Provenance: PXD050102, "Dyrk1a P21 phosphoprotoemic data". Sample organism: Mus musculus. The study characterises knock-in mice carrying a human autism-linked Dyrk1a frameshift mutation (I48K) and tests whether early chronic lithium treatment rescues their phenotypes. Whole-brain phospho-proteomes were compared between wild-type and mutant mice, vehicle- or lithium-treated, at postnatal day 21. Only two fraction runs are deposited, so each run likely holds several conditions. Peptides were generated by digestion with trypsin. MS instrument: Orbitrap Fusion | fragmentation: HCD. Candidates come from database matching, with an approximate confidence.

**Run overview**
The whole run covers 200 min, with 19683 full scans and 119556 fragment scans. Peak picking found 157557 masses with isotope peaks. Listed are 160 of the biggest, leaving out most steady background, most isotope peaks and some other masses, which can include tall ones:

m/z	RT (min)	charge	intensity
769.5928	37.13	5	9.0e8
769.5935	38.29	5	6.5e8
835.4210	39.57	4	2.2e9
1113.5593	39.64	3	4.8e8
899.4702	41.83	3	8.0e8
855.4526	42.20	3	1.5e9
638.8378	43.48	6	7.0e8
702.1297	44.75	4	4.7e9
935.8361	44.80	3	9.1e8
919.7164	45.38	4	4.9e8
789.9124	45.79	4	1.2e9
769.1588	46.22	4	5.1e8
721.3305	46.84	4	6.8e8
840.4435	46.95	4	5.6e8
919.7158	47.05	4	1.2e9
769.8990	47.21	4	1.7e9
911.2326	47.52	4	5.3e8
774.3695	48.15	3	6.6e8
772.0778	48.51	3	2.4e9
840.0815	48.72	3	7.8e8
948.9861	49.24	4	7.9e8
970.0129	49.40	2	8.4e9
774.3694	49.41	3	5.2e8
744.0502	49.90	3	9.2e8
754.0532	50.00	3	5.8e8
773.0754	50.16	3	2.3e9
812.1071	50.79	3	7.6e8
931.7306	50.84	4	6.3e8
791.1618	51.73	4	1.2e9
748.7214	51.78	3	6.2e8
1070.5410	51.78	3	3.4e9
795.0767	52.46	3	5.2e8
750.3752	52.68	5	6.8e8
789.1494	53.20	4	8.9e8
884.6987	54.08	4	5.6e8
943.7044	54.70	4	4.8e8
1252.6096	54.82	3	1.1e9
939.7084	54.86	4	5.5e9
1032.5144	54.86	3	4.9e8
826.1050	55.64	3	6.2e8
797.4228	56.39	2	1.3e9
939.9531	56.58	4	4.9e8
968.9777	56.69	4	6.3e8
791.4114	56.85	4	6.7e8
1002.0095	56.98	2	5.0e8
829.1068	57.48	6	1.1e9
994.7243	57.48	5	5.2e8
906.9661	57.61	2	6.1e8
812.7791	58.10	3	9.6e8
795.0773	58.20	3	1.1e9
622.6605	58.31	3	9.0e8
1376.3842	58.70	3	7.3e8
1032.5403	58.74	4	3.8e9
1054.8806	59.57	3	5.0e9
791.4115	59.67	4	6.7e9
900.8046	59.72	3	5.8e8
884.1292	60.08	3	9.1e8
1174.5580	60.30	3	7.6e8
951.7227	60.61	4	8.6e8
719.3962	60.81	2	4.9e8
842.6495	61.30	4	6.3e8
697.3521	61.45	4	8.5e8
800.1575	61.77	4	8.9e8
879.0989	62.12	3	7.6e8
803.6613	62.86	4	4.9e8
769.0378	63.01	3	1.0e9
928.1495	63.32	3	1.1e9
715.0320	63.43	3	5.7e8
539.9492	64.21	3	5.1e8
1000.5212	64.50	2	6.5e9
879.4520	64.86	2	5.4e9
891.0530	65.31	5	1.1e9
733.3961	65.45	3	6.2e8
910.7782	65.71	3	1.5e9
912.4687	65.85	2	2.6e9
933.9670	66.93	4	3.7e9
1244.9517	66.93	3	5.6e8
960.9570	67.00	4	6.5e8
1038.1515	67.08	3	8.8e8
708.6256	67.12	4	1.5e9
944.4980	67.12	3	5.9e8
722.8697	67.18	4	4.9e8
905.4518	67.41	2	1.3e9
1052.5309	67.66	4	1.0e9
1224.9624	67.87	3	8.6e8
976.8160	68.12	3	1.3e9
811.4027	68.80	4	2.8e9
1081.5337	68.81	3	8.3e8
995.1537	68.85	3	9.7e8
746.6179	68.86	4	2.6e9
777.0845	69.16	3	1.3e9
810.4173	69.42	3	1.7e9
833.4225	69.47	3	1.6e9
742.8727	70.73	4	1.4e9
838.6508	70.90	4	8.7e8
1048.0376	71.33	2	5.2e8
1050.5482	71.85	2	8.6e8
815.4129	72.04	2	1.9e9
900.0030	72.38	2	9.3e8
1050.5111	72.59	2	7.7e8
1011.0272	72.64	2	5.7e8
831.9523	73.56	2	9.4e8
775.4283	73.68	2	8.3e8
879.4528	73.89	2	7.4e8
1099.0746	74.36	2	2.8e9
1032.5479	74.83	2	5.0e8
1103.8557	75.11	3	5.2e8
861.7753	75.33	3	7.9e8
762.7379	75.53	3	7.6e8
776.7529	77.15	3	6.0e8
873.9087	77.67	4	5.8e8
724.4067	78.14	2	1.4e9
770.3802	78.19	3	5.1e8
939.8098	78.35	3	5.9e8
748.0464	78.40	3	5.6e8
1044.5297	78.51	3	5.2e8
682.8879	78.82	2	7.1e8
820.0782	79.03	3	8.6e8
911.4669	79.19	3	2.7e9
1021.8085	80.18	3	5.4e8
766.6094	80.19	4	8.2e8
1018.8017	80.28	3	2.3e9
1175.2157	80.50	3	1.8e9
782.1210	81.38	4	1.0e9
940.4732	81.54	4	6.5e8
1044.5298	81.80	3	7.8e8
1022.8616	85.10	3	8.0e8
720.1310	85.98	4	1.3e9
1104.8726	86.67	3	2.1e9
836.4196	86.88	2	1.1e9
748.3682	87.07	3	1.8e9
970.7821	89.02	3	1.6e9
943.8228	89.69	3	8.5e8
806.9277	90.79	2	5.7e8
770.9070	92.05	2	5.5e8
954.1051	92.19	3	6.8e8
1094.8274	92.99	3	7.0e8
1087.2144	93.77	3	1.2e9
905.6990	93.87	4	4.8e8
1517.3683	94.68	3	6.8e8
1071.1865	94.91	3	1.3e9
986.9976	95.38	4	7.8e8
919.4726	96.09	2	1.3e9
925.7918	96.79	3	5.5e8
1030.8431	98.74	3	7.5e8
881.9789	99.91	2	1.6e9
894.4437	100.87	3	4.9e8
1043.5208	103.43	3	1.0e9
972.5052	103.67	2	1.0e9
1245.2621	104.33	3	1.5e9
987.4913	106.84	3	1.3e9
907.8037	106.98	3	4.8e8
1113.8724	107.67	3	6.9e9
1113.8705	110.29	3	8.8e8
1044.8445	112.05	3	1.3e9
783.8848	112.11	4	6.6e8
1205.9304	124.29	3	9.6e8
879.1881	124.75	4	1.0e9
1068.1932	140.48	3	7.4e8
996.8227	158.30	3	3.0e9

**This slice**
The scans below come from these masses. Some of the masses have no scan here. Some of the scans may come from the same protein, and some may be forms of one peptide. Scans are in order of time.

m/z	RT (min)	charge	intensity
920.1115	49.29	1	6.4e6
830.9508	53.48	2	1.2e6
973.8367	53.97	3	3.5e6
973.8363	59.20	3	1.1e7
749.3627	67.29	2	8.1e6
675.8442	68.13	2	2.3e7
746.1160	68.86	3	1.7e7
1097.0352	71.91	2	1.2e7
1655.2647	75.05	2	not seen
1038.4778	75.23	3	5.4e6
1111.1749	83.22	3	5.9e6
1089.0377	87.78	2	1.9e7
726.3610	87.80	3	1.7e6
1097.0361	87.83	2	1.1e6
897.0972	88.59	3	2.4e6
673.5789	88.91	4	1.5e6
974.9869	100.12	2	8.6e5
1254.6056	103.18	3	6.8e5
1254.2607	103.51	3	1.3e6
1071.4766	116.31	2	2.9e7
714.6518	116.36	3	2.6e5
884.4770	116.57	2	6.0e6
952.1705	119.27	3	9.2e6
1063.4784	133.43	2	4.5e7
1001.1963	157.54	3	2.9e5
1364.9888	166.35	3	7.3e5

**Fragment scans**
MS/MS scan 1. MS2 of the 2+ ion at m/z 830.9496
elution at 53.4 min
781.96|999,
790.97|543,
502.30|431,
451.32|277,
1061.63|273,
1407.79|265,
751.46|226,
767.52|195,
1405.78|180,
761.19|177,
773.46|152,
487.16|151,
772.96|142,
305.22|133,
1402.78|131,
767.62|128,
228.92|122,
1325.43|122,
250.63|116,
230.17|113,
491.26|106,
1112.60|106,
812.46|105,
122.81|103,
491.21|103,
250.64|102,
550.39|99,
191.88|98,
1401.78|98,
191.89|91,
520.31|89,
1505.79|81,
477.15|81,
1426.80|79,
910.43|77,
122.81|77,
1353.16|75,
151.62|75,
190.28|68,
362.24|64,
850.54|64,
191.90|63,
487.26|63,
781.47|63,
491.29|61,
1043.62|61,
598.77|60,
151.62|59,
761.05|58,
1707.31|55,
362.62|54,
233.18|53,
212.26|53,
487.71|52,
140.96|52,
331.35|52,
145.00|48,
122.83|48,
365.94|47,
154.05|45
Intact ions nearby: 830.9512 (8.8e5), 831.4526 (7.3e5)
Assignment: [TMTpro]-GAS[Phospho]PNVSNVK[TMTpro], probability 0.99
Source protein: Ankyrin-1 (Ank1, Q02357)
Peak annotations: whole tag (305.22), b1 (362.24), y1 (451.32), b3-H3PO4 (502.30), y2 (550.39), y4 (751.46), p-H3PO4++ (781.96), b6-H3PO4 (812.46), y5 (850.54), b6 (910.43), y7-H2O (1043.62), y7 (1061.63), b9-H3PO4 (1112.60)

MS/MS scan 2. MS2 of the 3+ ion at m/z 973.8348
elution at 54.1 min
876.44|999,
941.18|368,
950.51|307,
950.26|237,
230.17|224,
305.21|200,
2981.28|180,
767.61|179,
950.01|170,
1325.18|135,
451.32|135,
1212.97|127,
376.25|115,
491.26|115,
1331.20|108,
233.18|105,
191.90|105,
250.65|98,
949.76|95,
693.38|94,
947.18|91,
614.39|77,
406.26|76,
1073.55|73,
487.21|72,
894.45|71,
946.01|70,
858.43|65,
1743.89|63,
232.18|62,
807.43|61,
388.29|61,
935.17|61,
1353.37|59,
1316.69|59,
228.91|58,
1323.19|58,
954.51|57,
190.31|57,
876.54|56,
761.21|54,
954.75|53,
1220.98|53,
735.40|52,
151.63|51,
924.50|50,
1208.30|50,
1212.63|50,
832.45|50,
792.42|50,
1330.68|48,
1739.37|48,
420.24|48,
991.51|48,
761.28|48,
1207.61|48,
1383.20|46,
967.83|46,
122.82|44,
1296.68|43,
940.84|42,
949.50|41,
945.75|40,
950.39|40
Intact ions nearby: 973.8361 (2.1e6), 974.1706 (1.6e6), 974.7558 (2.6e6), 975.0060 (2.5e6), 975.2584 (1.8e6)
Assignment: [TMTpro]-TNSQGQAS[Phospho]QSLEEEK[TMTpro]YK[TMTpro], probability 0.45; [TMTpro]-TNSQGQASQS[Phospho]LEEEK[TMTpro]YK[TMTpro], probability 0.45
The site of the modification is ambiguous.
Source protein: Abscission/NoCut checkpoint regulator (Zfyve19, Q9DAZ9)
Peak annotations under the best match: whole tag (305.21), b1 (406.26), y1 (451.32), y2 (614.39), b4 (735.40), b5 (792.42), p-H3PO4+++ (941.18), p-H2O+++ (967.83), b7 (991.51)

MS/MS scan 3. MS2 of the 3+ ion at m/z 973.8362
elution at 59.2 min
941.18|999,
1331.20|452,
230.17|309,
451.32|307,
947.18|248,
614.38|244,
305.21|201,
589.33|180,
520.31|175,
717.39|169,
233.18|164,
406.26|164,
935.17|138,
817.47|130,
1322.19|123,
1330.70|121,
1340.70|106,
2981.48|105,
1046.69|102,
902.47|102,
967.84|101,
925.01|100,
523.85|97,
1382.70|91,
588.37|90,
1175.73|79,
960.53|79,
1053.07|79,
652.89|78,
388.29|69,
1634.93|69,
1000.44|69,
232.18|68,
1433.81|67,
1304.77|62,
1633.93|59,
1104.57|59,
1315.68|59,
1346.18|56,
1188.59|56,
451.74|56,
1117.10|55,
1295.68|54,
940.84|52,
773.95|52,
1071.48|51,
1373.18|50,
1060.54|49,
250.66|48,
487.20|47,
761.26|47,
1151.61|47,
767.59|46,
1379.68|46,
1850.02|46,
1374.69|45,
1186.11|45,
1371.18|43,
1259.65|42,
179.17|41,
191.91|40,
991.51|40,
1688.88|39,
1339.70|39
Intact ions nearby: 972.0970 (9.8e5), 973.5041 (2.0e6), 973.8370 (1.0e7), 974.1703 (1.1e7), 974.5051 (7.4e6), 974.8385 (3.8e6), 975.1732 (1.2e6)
Assignment: [TMTpro]-TNS[Phospho]QGQASQSLEEEK[TMTpro]YK[TMTpro], probability 0.99
Source protein: Abscission/NoCut checkpoint regulator (Zfyve19, Q9DAZ9)
Peak annotations: whole tag (305.21), b1 (406.26), y1 (451.32), b2 (520.31), y3++ (523.85), y4++ (588.37), b3-H3PO4 (589.33), y2 (614.38), y5++ (652.89), b4-H3PO4 (717.39), y7++ (773.95), y8++ (817.47), b6-H3PO4 (902.47), y10++ (925.01), p-H3PO4+++ (941.18), y11++ (960.53), p-H2O+++ (967.84), b6 (1000.44), y3 (1046.69), y13++ (1053.07), b8-H3PO4 (1060.54), b7 (1071.48), b15-H3PO4++ (1104.57), y14++ (1117.10), y15-H3PO4++ (1151.61), y4 (1175.73), b16-H3PO4++ (1186.11), b9-H3PO4 (1188.59), y5 (1304.77), y6 (1433.81), y8 (1633.93), y8 M+1 (1634.93)

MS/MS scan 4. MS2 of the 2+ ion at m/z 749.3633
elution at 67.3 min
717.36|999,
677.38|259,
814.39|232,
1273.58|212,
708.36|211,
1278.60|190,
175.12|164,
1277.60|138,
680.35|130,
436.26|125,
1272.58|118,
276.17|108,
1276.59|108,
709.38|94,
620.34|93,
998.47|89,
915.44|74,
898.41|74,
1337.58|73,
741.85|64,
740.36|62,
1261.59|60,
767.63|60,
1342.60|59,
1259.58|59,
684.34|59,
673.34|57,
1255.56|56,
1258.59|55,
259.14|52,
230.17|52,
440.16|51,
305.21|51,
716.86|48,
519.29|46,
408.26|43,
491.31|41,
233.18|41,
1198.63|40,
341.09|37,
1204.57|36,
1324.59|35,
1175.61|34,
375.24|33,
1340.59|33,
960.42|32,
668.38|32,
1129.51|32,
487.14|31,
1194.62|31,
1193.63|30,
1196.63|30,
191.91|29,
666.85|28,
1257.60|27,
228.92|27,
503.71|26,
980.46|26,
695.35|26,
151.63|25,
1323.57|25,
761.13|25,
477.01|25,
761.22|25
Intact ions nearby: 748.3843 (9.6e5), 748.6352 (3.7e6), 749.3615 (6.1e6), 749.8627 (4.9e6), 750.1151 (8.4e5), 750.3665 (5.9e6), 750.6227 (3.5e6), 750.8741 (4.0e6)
Assignment: [TMTpro]-MM[Oxidation]TPY[Phospho]VVTR, probability 0.95; [TMTpro]-M[Oxidation]MTPY[Phospho]VVTR, probability 0.05
The site of the modification is ambiguous.
Source protein: Mitogen-activated protein kinase 8 (Mapk8, Q91Y86) (or a close relative)
Peak annotations under the best match: y1 (175.12), y2-NH3 (259.14), y2 (276.17), whole tag (305.21), y3 (375.24), a1 (408.26), b1 (436.26), b2-CH4SO (519.29), b3-CH4SO (620.34), b3 (684.34), p-CH4SO++ (717.36), p-H2O++ (740.36), y6 (814.39), y7-NH3 (898.41), y7 (915.44), b5-CH4SO (960.42), y8-CH4SO (998.47)

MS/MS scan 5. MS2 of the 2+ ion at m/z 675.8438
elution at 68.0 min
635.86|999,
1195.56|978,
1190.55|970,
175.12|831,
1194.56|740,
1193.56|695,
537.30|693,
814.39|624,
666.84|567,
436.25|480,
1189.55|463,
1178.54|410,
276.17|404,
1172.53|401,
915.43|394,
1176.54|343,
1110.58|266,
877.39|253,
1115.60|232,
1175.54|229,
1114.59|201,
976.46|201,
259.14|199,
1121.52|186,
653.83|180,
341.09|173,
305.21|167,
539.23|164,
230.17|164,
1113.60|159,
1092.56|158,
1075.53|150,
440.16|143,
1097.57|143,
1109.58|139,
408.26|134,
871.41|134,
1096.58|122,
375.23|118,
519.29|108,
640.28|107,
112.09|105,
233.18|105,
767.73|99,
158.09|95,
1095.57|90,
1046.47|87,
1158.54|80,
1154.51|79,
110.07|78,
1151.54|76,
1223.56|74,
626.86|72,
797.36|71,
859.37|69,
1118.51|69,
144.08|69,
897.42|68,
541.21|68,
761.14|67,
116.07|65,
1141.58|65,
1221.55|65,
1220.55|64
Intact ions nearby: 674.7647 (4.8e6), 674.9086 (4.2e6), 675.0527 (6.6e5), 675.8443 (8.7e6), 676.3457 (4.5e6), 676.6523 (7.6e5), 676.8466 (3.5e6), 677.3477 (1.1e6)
Relative to scan 4, this peptide measures about 147.04 Da lighter. Recurring here: scan 4's b1, y1, y2, y3, y6 and y7. Shifted by that mass: scan 4's b3 to 537.30 (b2 here).
Assignment: [TMTpro]-MTPY[Phospho]VVTR, probability 0.99
Source protein: Mitogen-activated protein kinase 8 (Mapk8, Q91Y86) (or a close relative)
Peak annotations: imm(R-NH3) (112.09), y1-NH3 (158.09), y1 (175.12), y2-NH3 (259.14), y2 (276.17), whole tag (305.21), y3 (375.23), a1 (408.26), b1 (436.25), internal-PY[Phospho]V (440.16), b2-H2O (519.29), b2 (537.30), internal-PY[Phospho]VV (539.23), internal-TPY[Phospho]V (541.21), p-H3PO4++ (626.86), internal-PY[Phospho]VVT (640.28), p-H2O++ (666.84), y6-NH3 (797.36), y6 (814.39), b4-H2O (859.37), b4 (877.39), y7-H2O (897.42), y7 (915.43), b5 (976.46), b6 (1075.53)

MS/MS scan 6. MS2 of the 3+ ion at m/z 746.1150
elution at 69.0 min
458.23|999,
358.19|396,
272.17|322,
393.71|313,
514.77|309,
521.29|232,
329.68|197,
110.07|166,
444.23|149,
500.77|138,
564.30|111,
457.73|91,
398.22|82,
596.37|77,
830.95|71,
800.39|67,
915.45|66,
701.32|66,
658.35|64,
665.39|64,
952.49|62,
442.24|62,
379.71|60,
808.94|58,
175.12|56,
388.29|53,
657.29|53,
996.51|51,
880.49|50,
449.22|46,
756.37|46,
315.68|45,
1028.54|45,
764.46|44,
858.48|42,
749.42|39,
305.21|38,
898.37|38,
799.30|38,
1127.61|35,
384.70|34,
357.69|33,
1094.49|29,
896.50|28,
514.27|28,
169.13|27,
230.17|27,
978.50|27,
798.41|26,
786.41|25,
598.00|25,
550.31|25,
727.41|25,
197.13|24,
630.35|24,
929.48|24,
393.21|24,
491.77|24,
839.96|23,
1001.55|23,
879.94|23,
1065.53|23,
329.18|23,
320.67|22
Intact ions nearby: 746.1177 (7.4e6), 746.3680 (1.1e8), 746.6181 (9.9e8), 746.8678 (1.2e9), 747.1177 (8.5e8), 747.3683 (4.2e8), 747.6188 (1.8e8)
Assignment: none found

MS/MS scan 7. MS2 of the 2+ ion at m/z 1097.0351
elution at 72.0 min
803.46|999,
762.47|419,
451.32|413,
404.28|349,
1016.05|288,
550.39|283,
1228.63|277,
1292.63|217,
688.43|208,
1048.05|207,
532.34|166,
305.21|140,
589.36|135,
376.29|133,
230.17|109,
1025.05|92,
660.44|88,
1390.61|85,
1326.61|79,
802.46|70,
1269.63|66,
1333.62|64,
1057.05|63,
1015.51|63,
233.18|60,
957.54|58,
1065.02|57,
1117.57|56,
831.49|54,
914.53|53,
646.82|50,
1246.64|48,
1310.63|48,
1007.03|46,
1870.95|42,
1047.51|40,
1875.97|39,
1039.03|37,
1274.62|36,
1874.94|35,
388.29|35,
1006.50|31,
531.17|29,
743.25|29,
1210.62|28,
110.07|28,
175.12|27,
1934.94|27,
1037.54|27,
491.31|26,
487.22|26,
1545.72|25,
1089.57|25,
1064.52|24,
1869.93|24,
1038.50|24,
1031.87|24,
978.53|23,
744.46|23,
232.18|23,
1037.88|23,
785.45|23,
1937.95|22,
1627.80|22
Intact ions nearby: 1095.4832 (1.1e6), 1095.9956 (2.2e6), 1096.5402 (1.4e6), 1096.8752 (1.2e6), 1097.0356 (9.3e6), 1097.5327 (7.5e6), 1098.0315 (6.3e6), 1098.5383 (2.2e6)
Assignment: [TMTpro]-VQGVDPGC[Carbamidomethyl]M[Oxidation]S[Phospho]PDVK[TMTpro], probability 0.99
Source protein: LIM domain kinase 1 (Limk1, P53668)
Peak annotations: whole tag (305.21), a1 (376.29), b1 (404.28), y1 (451.32), b2 (532.34), y2 (550.39), b3 (589.36), y9-H3PO4++ (646.82), a4 (660.44), b4 (688.43), y4-H2O (744.46), y4 (762.47), b5-H2O (785.45), b5 (803.46), y5-H3PO4 (831.49), b7 (957.54), y6-H3PO4 (978.53), p-H3PO4++ (1048.05), a8 (1089.57), b8 (1117.57), y9-H3PO4 (1292.63), y9-CH4SO (1326.61), b10-H3PO4 (1333.62), y9 (1390.61)

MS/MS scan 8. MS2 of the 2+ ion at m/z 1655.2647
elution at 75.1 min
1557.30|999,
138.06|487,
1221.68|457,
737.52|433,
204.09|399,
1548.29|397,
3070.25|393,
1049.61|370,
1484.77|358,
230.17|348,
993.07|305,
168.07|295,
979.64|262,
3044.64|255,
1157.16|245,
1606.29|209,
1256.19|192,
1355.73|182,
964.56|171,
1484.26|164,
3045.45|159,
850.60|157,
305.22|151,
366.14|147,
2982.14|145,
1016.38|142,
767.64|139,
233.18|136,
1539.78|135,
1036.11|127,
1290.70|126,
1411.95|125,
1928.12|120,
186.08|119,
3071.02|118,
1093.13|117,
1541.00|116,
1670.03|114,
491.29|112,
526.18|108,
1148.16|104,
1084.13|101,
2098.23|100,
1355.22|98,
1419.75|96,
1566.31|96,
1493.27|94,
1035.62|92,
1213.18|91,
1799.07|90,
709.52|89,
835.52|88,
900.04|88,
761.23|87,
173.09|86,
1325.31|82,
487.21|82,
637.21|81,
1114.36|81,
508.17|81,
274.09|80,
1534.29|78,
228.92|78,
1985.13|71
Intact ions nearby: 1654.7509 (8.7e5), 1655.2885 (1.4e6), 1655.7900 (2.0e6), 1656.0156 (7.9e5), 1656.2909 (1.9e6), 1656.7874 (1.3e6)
Assignment: [TMTpro]-K[TMTpro]LEK[TMTpro]EEEEGISQES[Phospho]S[Phospho]EEEQ, probability 0.90
Source protein: High mobility group protein HMG-I/HMG-Y (Hmga1, P17095)
Peak annotations: whole tag (305.22), a1 (709.52), b1 (737.52), b2 (850.60), b3 (979.64), b9++ (993.07), b10++ (1049.61), b11-H2O++ (1084.13), b11++ (1093.13), y9-H3PO4 (1114.36), b12-H2O++ (1148.16), b12++ (1157.16), b13++ (1221.68), b14-H3PO4++ (1256.19), b4 (1411.95), b5 (1541.00), p-H3PO4++ (1606.29), b6 (1670.03), b7 (1799.07), b8 (1928.12), b9 (1985.13), b10 (2098.23)

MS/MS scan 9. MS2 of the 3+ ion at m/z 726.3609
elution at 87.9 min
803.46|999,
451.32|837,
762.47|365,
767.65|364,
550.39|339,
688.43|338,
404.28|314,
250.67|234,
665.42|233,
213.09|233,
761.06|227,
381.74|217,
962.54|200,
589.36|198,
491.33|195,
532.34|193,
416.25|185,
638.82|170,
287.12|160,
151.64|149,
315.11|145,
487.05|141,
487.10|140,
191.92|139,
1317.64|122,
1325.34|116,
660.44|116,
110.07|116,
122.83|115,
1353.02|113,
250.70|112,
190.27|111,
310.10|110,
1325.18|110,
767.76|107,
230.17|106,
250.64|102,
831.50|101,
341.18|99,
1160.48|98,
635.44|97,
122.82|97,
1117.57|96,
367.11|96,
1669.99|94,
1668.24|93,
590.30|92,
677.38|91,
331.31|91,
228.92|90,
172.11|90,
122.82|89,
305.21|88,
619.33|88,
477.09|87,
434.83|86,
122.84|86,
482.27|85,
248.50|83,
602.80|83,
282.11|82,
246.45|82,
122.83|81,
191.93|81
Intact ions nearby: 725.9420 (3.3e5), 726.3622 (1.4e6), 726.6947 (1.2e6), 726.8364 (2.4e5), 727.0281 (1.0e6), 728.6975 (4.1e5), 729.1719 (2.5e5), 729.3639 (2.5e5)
Against scan 7, the neutral mass is about 15.99 Da lighter. The peaks in common include scan 7's b2, b3, b4, b5, b8, y1, y2 and y4.
Assignment: [TMTpro]-VQGVDPGC[Carbamidomethyl]MS[Phospho]PDVK[TMTpro], probability 0.99
Source protein: LIM domain kinase 1 (Limk1, P53668)
Peak annotations: internal-DP (213.09), whole tag (305.21), internal-PGC[Carbamidomethyl] (315.11), y4++ (381.74), b1 (404.28), y5-H3PO4++ (416.25), y1 (451.32), b2 (532.34), y2 (550.39), b3 (589.36), y8-H3PO4++ (590.30), y9-H3PO4++ (638.82), a4 (660.44), y3 (665.42), b4 (688.43), y4 (762.47), b5 (803.46), y5-H3PO4 (831.50), y6-H3PO4 (962.54), b8 (1117.57), b10-H3PO4 (1317.64)

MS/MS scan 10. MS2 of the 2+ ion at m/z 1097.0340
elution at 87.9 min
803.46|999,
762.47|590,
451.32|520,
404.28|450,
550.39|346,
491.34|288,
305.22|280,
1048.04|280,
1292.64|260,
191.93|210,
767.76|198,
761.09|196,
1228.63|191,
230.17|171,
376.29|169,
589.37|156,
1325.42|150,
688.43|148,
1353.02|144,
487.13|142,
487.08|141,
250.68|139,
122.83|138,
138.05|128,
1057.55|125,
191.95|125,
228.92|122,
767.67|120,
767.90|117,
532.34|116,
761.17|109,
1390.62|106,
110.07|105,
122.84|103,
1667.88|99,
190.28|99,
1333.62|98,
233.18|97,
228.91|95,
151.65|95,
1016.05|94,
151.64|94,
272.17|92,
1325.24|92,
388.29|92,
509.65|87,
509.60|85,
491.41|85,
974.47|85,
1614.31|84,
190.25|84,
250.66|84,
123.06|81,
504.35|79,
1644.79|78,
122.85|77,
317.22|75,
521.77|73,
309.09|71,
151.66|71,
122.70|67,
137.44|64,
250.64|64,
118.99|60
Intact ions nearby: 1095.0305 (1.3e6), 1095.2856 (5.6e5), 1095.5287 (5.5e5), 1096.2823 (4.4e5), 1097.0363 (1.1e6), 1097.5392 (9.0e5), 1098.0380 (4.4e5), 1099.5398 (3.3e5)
The same precursor as scan 7, but 16 min later. Recurring here: that scan's b2, b3, b4, b5, y1, y2, y4 and y9.
Assignment: [TMTpro]-VQGVDPGC[Carbamidomethyl]M[Oxidation]S[Phospho]PDVK[TMTpro], probability 0.99
Source protein: LIM domain kinase 1 (Limk1, P53668)
Peak annotations: whole tag (305.22), a1 (376.29), b1 (404.28), y1 (451.32), a2 (504.35), b2 (532.34), y2 (550.39), b3 (589.37), b4 (688.43), y4 (762.47), b5 (803.46), p-H3PO4++ (1048.04), y9-H3PO4 (1292.64), b10-H3PO4 (1333.62), y9 (1390.62)

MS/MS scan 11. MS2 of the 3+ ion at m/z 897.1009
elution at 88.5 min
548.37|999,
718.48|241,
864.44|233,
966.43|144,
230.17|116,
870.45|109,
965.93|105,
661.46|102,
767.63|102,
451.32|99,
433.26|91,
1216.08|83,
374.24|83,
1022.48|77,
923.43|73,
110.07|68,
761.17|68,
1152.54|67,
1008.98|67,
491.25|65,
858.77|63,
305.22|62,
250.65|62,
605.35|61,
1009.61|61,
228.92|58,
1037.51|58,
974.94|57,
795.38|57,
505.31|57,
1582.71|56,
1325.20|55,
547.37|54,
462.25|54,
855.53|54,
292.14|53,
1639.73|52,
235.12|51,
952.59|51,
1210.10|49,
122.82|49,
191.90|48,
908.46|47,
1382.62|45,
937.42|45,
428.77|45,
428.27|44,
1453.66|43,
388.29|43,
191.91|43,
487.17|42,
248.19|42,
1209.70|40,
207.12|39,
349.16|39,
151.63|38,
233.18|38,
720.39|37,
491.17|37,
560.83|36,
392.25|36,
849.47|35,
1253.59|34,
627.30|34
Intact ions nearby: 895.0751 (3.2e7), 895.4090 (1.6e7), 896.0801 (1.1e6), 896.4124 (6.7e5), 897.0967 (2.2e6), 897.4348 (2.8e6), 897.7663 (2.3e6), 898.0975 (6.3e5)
Assignment: [TMTpro]-S[Phospho]FNC[Carbamidomethyl]LEDTEAEGPHGLPK[TMTpro], probability 0.99
Source protein: Arf-GAP with Rho-GAP domain, ANK repeat and PH domain-containing protein 2 (Arap2, Q8BZ05)
Peak annotations: imm(H) (110.07), internal-PH-CO (207.12), internal-PH (235.12), internal-GPH (292.14), whole tag (305.22), internal-GPHG (349.16), y5++ (428.27), y5++ M+1 (428.77), y1 (451.32), y7++ (505.31), y2 (548.37), y8-H2O++ (560.83), y9++ (605.35), y3 (661.46), y4 (718.48), y11++ (720.39), b4-H3PO4 (795.38), y5 (855.53), p-H3PO4+++ (864.44), b5-H3PO4 (908.46), b14-H3PO4++ (937.42), y6 (952.59), b15-H3PO4++ (965.93), b15-H3PO4++ M+1 (966.43), y7 (1009.61), b16-H3PO4++ (1022.48), b6-H3PO4 (1037.51), b7-H3PO4 (1152.54), y9 (1209.70), b8-H3PO4 (1253.59), b9-H3PO4 (1382.62), b10-H3PO4 (1453.66), b11-H3PO4 (1582.71), b12-H3PO4 (1639.73)

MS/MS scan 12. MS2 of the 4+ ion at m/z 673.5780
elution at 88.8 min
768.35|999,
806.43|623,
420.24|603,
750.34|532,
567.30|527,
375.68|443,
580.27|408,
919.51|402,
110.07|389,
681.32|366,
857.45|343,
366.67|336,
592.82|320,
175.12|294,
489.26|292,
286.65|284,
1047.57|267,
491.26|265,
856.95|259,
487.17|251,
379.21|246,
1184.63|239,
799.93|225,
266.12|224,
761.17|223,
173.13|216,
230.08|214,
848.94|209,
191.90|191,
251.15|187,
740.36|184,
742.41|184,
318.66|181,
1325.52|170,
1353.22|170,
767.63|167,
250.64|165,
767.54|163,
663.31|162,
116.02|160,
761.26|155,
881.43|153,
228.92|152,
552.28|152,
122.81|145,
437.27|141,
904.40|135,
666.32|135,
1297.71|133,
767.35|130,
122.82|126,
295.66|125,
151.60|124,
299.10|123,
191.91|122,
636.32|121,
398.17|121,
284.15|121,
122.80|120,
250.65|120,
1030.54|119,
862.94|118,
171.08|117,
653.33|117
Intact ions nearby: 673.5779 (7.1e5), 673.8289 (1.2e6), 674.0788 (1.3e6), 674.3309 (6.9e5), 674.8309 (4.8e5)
Assignment: [TMTpro]-DC[Carbamidomethyl]TSINDSVLHQIGIS[Phospho]PTGHR, probability 0.99
Source protein: Arf-GAP with Rho-GAP domain, ANK repeat and PH domain-containing protein 2 (Arap2, Q8BZ05)
Peak annotations: imm(H) (110.07), y1 (175.12), internal-ND (230.08), internal-LH (251.15), internal-HQ (266.12), y5++ (284.15), y6-H3PO4++ (318.66), internal-LHQ (379.21), b1 (420.24), a2 (552.28), y5 (567.30), b2 (580.27), y11-H3PO4++ (592.82), y6-H3PO4 (636.32), a3 (653.33), b3-H2O (663.31), b3 (681.32), y14-H3PO4++ (742.41), b4-H2O (750.34), b4 (768.35), y15-H3PO4++ (799.93), y8-H3PO4 (806.43), y16-H3PO4++ (856.95), y16-H3PO4++ M+1 (857.45), b5 (881.43), y8 (904.40), y9-H3PO4 (919.51), y10-H3PO4 (1047.57), y11-H3PO4 (1184.63), y12-H3PO4 (1297.71)

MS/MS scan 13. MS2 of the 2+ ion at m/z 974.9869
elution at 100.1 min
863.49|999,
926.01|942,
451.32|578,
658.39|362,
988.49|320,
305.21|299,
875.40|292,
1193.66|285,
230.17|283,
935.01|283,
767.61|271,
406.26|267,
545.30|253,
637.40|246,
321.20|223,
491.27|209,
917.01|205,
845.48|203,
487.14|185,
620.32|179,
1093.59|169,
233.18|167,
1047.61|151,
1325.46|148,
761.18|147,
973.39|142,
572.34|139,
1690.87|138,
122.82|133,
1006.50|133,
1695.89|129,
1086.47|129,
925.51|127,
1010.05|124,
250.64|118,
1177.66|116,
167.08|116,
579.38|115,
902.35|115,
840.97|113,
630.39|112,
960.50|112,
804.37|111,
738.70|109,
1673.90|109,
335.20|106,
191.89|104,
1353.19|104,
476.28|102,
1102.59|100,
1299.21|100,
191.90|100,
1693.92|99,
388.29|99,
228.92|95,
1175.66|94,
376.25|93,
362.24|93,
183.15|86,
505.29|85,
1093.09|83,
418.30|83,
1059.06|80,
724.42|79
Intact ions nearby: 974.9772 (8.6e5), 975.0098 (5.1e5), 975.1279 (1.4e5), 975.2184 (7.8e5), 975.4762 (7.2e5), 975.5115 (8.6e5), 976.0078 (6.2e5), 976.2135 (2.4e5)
Assignment: [TMTpro]-AEDS[Phospho]DAIPEWK[TMTpro], probability 0.99
Source protein: Ankyrin-1 (Ank1, Q02357)
Peak annotations: whole tag (305.21), b1 (376.25), y1 (451.32), b2 (505.29), b3 (620.32), y2 (637.40), b5-H3PO4 (804.37), y4-H2O (845.48), y4 (863.49), b6-H3PO4 (875.40), b5 (902.35), b6 (973.39), b7-H3PO4 (988.49), y6 (1047.61), b7 (1086.47)

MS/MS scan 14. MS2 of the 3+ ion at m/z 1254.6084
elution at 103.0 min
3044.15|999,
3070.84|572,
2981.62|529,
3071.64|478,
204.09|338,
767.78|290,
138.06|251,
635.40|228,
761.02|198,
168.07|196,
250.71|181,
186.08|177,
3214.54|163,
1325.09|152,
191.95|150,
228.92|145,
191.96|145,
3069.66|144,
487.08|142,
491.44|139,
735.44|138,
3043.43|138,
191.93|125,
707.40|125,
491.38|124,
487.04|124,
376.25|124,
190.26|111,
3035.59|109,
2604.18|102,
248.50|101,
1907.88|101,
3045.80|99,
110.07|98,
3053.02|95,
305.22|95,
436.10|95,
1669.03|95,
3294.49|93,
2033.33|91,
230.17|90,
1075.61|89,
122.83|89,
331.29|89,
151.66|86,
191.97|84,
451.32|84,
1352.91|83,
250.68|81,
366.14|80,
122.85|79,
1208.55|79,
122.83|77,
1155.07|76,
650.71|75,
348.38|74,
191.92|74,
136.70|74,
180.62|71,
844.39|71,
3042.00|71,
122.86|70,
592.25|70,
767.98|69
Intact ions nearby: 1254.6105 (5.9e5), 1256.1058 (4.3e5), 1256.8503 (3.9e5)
Assignment: [TMTpro]-APYAPGTLPDS[Phospho]PPDSGSEAYSPQQVNDPHLLR via the M+1 peak, probability 0.30; [TMTpro]-APYAPGTLPDSPPDSGSEAYS[Phospho]PQQVNDPHLLR via the M+1 peak, probability 0.10; [TMTpro]-APYAPGTLPDSPPDSGSEAY[Phospho]SPQQVNDPHLLR via the M+1 peak, probability 0.10; something unlisted, probability 0.50
The site of the modification is ambiguous.
Source protein: Myelin regulatory factor (Myrf, Q3UR85), if the peptide is right
Peak annotations under the best match: imm(H) (110.07), whole tag (305.22), b1 (376.25), y5 (635.40), b4 (707.40), b8 (1075.61), b16 (1907.88)

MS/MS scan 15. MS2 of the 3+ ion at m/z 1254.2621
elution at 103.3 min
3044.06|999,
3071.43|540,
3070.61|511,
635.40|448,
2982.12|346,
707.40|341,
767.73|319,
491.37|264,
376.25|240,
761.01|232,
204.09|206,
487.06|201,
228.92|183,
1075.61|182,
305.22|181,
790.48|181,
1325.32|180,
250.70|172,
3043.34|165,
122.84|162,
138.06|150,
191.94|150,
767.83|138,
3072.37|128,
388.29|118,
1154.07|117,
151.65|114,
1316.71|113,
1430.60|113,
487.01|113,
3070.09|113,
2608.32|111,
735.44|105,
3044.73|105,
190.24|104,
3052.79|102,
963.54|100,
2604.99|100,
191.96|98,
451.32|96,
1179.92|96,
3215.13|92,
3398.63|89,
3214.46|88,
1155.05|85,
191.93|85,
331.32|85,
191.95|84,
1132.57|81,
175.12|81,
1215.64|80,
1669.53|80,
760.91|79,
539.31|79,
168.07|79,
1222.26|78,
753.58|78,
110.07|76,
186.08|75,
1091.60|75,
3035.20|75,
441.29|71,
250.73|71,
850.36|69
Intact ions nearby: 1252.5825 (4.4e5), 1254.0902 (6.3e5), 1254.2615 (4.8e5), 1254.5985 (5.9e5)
Assignment: [TMTpro]-APYAPGTLPDS[Phospho]PPDSGSEAYSPQQVNDPHLLR, probability 0.70; [TMTpro]-APYAPGTLPDSPPDSGSEAYS[Phospho]PQQVNDPHLLR, probability 0.10; something unlisted, probability 0.20
The site of the modification is ambiguous.
Source protein: Myelin regulatory factor (Myrf, Q3UR85), if the peptide is right
Peak annotations under the best match: imm(H) (110.07), y1 (175.12), whole tag (305.22), b1 (376.25), y5 (635.40), b4 (707.40), y8 (963.54), b8 (1075.61), y9 (1091.60), y21++ (1154.07), y11 (1316.71)

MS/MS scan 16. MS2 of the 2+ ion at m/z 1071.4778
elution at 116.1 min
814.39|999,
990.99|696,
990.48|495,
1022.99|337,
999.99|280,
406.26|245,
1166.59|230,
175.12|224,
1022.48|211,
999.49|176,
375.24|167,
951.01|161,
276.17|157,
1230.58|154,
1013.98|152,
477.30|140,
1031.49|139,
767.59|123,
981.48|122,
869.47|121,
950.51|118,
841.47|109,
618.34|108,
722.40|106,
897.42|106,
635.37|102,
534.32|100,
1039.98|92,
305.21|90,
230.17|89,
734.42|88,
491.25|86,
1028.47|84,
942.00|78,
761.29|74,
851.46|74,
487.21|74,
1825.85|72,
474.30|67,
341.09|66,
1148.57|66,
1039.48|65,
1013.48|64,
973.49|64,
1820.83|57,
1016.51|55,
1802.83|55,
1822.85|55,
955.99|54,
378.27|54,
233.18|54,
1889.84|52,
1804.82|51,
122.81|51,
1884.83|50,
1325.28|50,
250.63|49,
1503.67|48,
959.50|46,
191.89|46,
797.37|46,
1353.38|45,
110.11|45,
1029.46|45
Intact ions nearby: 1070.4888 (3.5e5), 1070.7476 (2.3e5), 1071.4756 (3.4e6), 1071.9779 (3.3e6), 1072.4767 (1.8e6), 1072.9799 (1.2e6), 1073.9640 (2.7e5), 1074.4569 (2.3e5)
Relative to scan 4, the neutral mass is about 644.23 Da heavier. Recurring here: scan 4's y1, y2, y3 and y6.
Assignment: [TMTpro]-TAGTSFM[Oxidation]MT[Phospho]PY[Phospho]VVTR, probability 0.99
Source protein: Mitogen-activated protein kinase 8 (Mapk8, Q91Y86) (or a close relative)
Peak annotations: y1 (175.12), y2 (276.17), whole tag (305.21), y3 (375.24), a1 (378.27), b1 (406.26), y4 (474.30), b2 (477.30), b3 (534.32), b4 (635.37), b5 (722.40), y6-NH3 (797.37), y6 (814.39), a6 (841.47), b6-H2O (851.46), b6 (869.47), y7-H3PO4 (897.42), b7 (1016.51), p-H3PO4++ (1022.48), p-H3PO4++ M+1 (1022.99), y8-H3PO4 (1028.47), p-CH4SO++ (1039.48), p-CH4SO++ M+1 (1039.98), b9-H3PO4 (1230.58)

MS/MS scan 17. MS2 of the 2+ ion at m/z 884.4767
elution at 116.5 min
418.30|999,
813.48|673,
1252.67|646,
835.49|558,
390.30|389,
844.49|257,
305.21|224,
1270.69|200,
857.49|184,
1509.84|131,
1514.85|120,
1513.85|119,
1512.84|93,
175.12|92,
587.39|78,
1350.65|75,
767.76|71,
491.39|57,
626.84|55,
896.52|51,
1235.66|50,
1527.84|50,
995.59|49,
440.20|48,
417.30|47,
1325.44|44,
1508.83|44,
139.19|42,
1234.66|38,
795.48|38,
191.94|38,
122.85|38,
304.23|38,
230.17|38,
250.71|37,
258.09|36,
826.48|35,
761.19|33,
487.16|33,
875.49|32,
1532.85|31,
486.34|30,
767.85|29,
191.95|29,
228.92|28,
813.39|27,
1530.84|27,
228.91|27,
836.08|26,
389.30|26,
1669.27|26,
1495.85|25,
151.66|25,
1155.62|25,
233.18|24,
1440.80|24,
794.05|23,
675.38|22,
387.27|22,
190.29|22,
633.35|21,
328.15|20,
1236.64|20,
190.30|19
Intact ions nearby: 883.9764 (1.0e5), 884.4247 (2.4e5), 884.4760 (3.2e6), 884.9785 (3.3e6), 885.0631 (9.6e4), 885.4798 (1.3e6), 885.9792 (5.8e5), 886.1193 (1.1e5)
Assignment: [TMTpro]-IPC[Carbamidomethyl]VT[Phospho]PETVVIR, probability 0.99
Source protein: Ankyrin-1 (Ank1, Q02357)
Peak annotations: y1 (175.12), internal-PC[Carbamidomethyl] (258.09), whole tag (305.21), internal-PET (328.15), y3 (387.27), a1 (390.30), b1 (418.30), y4 (486.34), y5 (587.39), y11-H3PO4++ (626.84), b3 (675.38), y7-H2O (795.48), y7 (813.48), p-H3PO4++ (835.49), b5-H3PO4 (857.49), y8-H3PO4 (896.52), y9-H3PO4 (995.59), y10-H3PO4 (1155.62), y11-H3PO4 (1252.67), y11 (1350.65), b11-H3PO4 (1495.85)

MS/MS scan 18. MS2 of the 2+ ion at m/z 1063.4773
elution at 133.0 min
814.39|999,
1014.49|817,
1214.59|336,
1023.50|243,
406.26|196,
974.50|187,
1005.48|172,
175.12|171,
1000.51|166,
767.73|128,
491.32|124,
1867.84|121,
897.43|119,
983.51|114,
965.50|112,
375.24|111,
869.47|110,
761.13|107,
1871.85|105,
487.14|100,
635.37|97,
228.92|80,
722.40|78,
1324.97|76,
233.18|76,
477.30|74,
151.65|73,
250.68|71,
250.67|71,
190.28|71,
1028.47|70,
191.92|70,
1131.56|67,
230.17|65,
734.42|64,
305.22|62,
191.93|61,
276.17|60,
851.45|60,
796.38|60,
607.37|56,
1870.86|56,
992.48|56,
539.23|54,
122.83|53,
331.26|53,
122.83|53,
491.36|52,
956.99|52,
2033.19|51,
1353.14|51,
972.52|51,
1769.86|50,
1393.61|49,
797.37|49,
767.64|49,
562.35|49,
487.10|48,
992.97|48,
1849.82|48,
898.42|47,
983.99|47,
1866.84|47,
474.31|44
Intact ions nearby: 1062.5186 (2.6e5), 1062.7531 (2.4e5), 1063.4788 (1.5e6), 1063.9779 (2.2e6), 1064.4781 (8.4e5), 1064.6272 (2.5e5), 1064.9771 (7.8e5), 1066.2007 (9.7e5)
Compared with scan 16, this peptide measures about 16.00 Da lighter. Shared peaks include that scan's b4, b5, b6, y1, y2, y3, y4 and y6. Shifted by that mass: scan 16's b7 to 1000.51.
Assignment: [TMTpro]-TAGTSFMMT[Phospho]PY[Phospho]VVTR, probability 0.99
Source protein: Mitogen-activated protein kinase 8 (Mapk8, Q91Y86) (or a close relative)
Peak annotations: y1 (175.12), y2 (276.17), whole tag (305.22), y3 (375.24), b1 (406.26), y4 (474.31), b2 (477.30), internal-PY[Phospho]VV (539.23), a4 (607.37), b4 (635.37), b5 (722.40), y6-H2O (796.38), y6-NH3 (797.37), y6 (814.39), b6-H2O (851.45), b6 (869.47), y7-H3PO4 (897.43), a7 (972.52), b7 (1000.51), p-H3PO4++ (1014.49), y8-H3PO4 (1028.47), b8 (1131.56), b9-H3PO4 (1214.59), y11-H3PO4 (1393.61)

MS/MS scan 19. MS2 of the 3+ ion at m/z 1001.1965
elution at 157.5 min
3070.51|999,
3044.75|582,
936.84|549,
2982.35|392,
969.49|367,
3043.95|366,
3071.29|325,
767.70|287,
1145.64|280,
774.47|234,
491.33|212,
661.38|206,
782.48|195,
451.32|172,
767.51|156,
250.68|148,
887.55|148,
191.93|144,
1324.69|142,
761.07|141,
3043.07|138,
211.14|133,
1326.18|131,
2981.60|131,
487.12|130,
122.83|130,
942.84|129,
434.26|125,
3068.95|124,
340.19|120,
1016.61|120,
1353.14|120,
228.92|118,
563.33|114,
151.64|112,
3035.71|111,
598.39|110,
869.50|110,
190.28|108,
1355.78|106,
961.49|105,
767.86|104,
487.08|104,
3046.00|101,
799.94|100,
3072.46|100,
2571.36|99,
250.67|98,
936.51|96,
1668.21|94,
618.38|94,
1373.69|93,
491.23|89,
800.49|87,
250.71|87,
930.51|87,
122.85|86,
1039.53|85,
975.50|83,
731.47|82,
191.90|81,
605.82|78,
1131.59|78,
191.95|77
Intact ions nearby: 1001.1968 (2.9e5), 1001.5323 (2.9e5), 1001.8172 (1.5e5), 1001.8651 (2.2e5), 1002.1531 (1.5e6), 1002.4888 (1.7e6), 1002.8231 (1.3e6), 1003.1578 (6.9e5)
Assignment: [TMTpro]-GAEVLLEEPLPLET[Phospho]AGESPSFK[TMTpro], probability 0.70; [TMTpro]-GAEVLLEEPLPLETAGES[Phospho]PSFK[TMTpro], probability 0.20
The site of the modification is ambiguous.
Source protein: Zinc finger protein 263 (Znf263, Q8CF60)
Peak annotations under the best match: y1 (451.32), y2 (598.39), b4 (661.38), b5 (774.47), y4 (782.48), y5 (869.50), b6 (887.55), b7 (1016.61), b8 (1145.64), b10 (1355.78)

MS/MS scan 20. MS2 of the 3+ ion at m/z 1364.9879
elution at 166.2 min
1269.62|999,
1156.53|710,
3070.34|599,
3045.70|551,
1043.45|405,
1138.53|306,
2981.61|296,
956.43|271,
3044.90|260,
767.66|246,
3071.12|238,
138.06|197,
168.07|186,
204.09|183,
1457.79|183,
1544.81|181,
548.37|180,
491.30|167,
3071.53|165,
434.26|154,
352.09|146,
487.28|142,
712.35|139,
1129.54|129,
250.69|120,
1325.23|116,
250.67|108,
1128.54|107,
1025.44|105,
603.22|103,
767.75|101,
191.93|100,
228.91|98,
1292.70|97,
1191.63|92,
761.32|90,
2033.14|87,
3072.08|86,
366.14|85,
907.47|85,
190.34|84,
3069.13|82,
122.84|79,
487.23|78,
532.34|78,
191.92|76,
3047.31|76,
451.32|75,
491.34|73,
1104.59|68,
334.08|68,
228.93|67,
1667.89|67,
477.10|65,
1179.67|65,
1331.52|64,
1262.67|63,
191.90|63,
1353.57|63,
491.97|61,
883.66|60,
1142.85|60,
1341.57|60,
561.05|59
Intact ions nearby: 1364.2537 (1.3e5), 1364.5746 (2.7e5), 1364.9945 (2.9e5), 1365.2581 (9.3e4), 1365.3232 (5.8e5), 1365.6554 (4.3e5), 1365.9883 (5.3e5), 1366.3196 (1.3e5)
Assignment: [TMTpro]-EYDEDSLIPSS[Phospho]PATETSDNISPVASPVHTGFLVSF, probability 0.65; [TMTpro]-EYDEDSLIPS[Phospho]SPATETSDNISPVASPVHTGFLVSF, probability 0.10; [TMTpro]-EYDEDSLIPSSPATETS[Phospho]DNISPVASPVHTGFLVSF, probability 0.05; something unlisted, probability 0.20
The site of the modification is ambiguous.
Source protein: Ankyrin-1 (Ank1, Q02357), if the peptide is right
Peak annotations under the best match: internal-PSS[Phospho]-H2O (334.08), internal-PSS[Phospho] (352.09), b1 (434.26), b3 (712.35), y8 (907.47), b5 (956.43), b6-H2O (1025.44), b6 (1043.45), a7 (1128.54), a7 M+1 (1129.54), b7-H2O (1138.53), b7 (1156.53), b8 (1269.62), y14 (1457.79), y15 (1544.81), b26-NH3 (3070.34)

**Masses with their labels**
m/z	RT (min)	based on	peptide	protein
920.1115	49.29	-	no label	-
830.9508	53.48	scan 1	[TMTpro]-GAS[Phospho]PNVSNVK[TMTpro]	Ank1
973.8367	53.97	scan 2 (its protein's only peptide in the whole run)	[TMTpro]-TNSQGQAS[Phospho]QSLEEEK[TMTpro]YK[TMTpro] (site uncertain)	Zfyve19 (rests on one peptide)
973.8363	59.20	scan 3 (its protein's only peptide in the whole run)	[TMTpro]-TNS[Phospho]QGQASQSLEEEK[TMTpro]YK[TMTpro]	Zfyve19 (rests on one peptide)
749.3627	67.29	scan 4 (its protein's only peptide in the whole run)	[TMTpro]-MM[Oxidation]TPY[Phospho]VVTR (site uncertain)	Mapk8 (or a close relative) (rests on one peptide)
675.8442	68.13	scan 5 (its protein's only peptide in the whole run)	[TMTpro]-MTPY[Phospho]VVTR	Mapk8 (or a close relative) (rests on one peptide)
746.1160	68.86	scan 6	no label	-
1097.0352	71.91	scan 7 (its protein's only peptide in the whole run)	[TMTpro]-VQGVDPGC[Carbamidomethyl]M[Oxidation]S[Phospho]PDVK[TMTpro]	Limk1 (rests on one peptide)
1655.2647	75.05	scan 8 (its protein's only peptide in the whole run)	[TMTpro]-K[TMTpro]LEK[TMTpro]EEEEGISQES[Phospho]S[Phospho]EEEQ	Hmga1 (rests on one peptide)
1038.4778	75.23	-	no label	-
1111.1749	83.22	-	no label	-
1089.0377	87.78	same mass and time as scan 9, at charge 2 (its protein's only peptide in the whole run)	[TMTpro]-VQGVDPGC[Carbamidomethyl]MS[Phospho]PDVK[TMTpro]	Limk1 (rests on one peptide)
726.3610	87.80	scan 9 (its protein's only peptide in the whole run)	[TMTpro]-VQGVDPGC[Carbamidomethyl]MS[Phospho]PDVK[TMTpro]	Limk1 (rests on one peptide)
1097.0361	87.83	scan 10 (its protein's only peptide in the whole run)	[TMTpro]-VQGVDPGC[Carbamidomethyl]M[Oxidation]S[Phospho]PDVK[TMTpro]	Limk1 (rests on one peptide)
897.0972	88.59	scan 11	[TMTpro]-S[Phospho]FNC[Carbamidomethyl]LEDTEAEGPHGLPK[TMTpro]	Arap2
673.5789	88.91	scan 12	[TMTpro]-DC[Carbamidomethyl]TSINDSVLHQIGIS[Phospho]PTGHR	Arap2
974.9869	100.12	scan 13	[TMTpro]-AEDS[Phospho]DAIPEWK[TMTpro]	Ank1
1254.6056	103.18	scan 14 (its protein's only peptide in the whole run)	[TMTpro]-APYAPGTLPDS[Phospho]PPDSGSEAYSPQQVNDPHLLR via the M+1 peak (only a guess)	Myrf, if the peptide is right (rests on one peptide)
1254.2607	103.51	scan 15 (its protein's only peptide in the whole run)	[TMTpro]-APYAPGTLPDS[Phospho]PPDSGSEAYSPQQVNDPHLLR (uncertain)	Myrf, if the peptide is right (rests on one peptide)
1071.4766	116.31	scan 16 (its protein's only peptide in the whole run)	[TMTpro]-TAGTSFM[Oxidation]MT[Phospho]PY[Phospho]VVTR	Mapk8 (or a close relative) (rests on one peptide)
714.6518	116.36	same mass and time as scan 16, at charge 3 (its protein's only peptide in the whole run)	[TMTpro]-TAGTSFM[Oxidation]MT[Phospho]PY[Phospho]VVTR	Mapk8 (or a close relative) (rests on one peptide)
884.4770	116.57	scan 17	[TMTpro]-IPC[Carbamidomethyl]VT[Phospho]PETVVIR	Ank1
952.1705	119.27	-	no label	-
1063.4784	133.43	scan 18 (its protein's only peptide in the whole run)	[TMTpro]-TAGTSFMMT[Phospho]PY[Phospho]VVTR	Mapk8 (or a close relative) (rests on one peptide)
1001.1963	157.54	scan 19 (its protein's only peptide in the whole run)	[TMTpro]-GAEVLLEEPLPLET[Phospho]AGESPSFK[TMTpro] (site uncertain)	Znf263 (rests on one peptide)
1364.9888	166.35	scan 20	[TMTpro]-EYDEDSLIPSS[Phospho]PATETSDNISPVASPVHTGFLVSF (uncertain)	Ank1, if the peptide is right

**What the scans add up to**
- Scans 1, 13 and 17: 3 peptides of Ankyrin-1 (Ank1, Q02357). These scans cover residues 423-432, 858-869 and 1586-1596 of its 1862 residues. Scan 20 may belong here too.
- Scans 4, 5, 16 and 18: 3 peptides of Mitogen-activated protein kinase 8 (Mapk8, Q91Y86). These scans cover residues 175-189 of its 384 residues. Each could also come from a close relative.
- Scans 11 and 12: 2 peptides of Arf-GAP with Rho-GAP domain, ANK repeat and PH domain-containing protein 2 (Arap2, Q8BZ05). These scans cover residues 37-57 and 1627-1644 of its 1703 residues.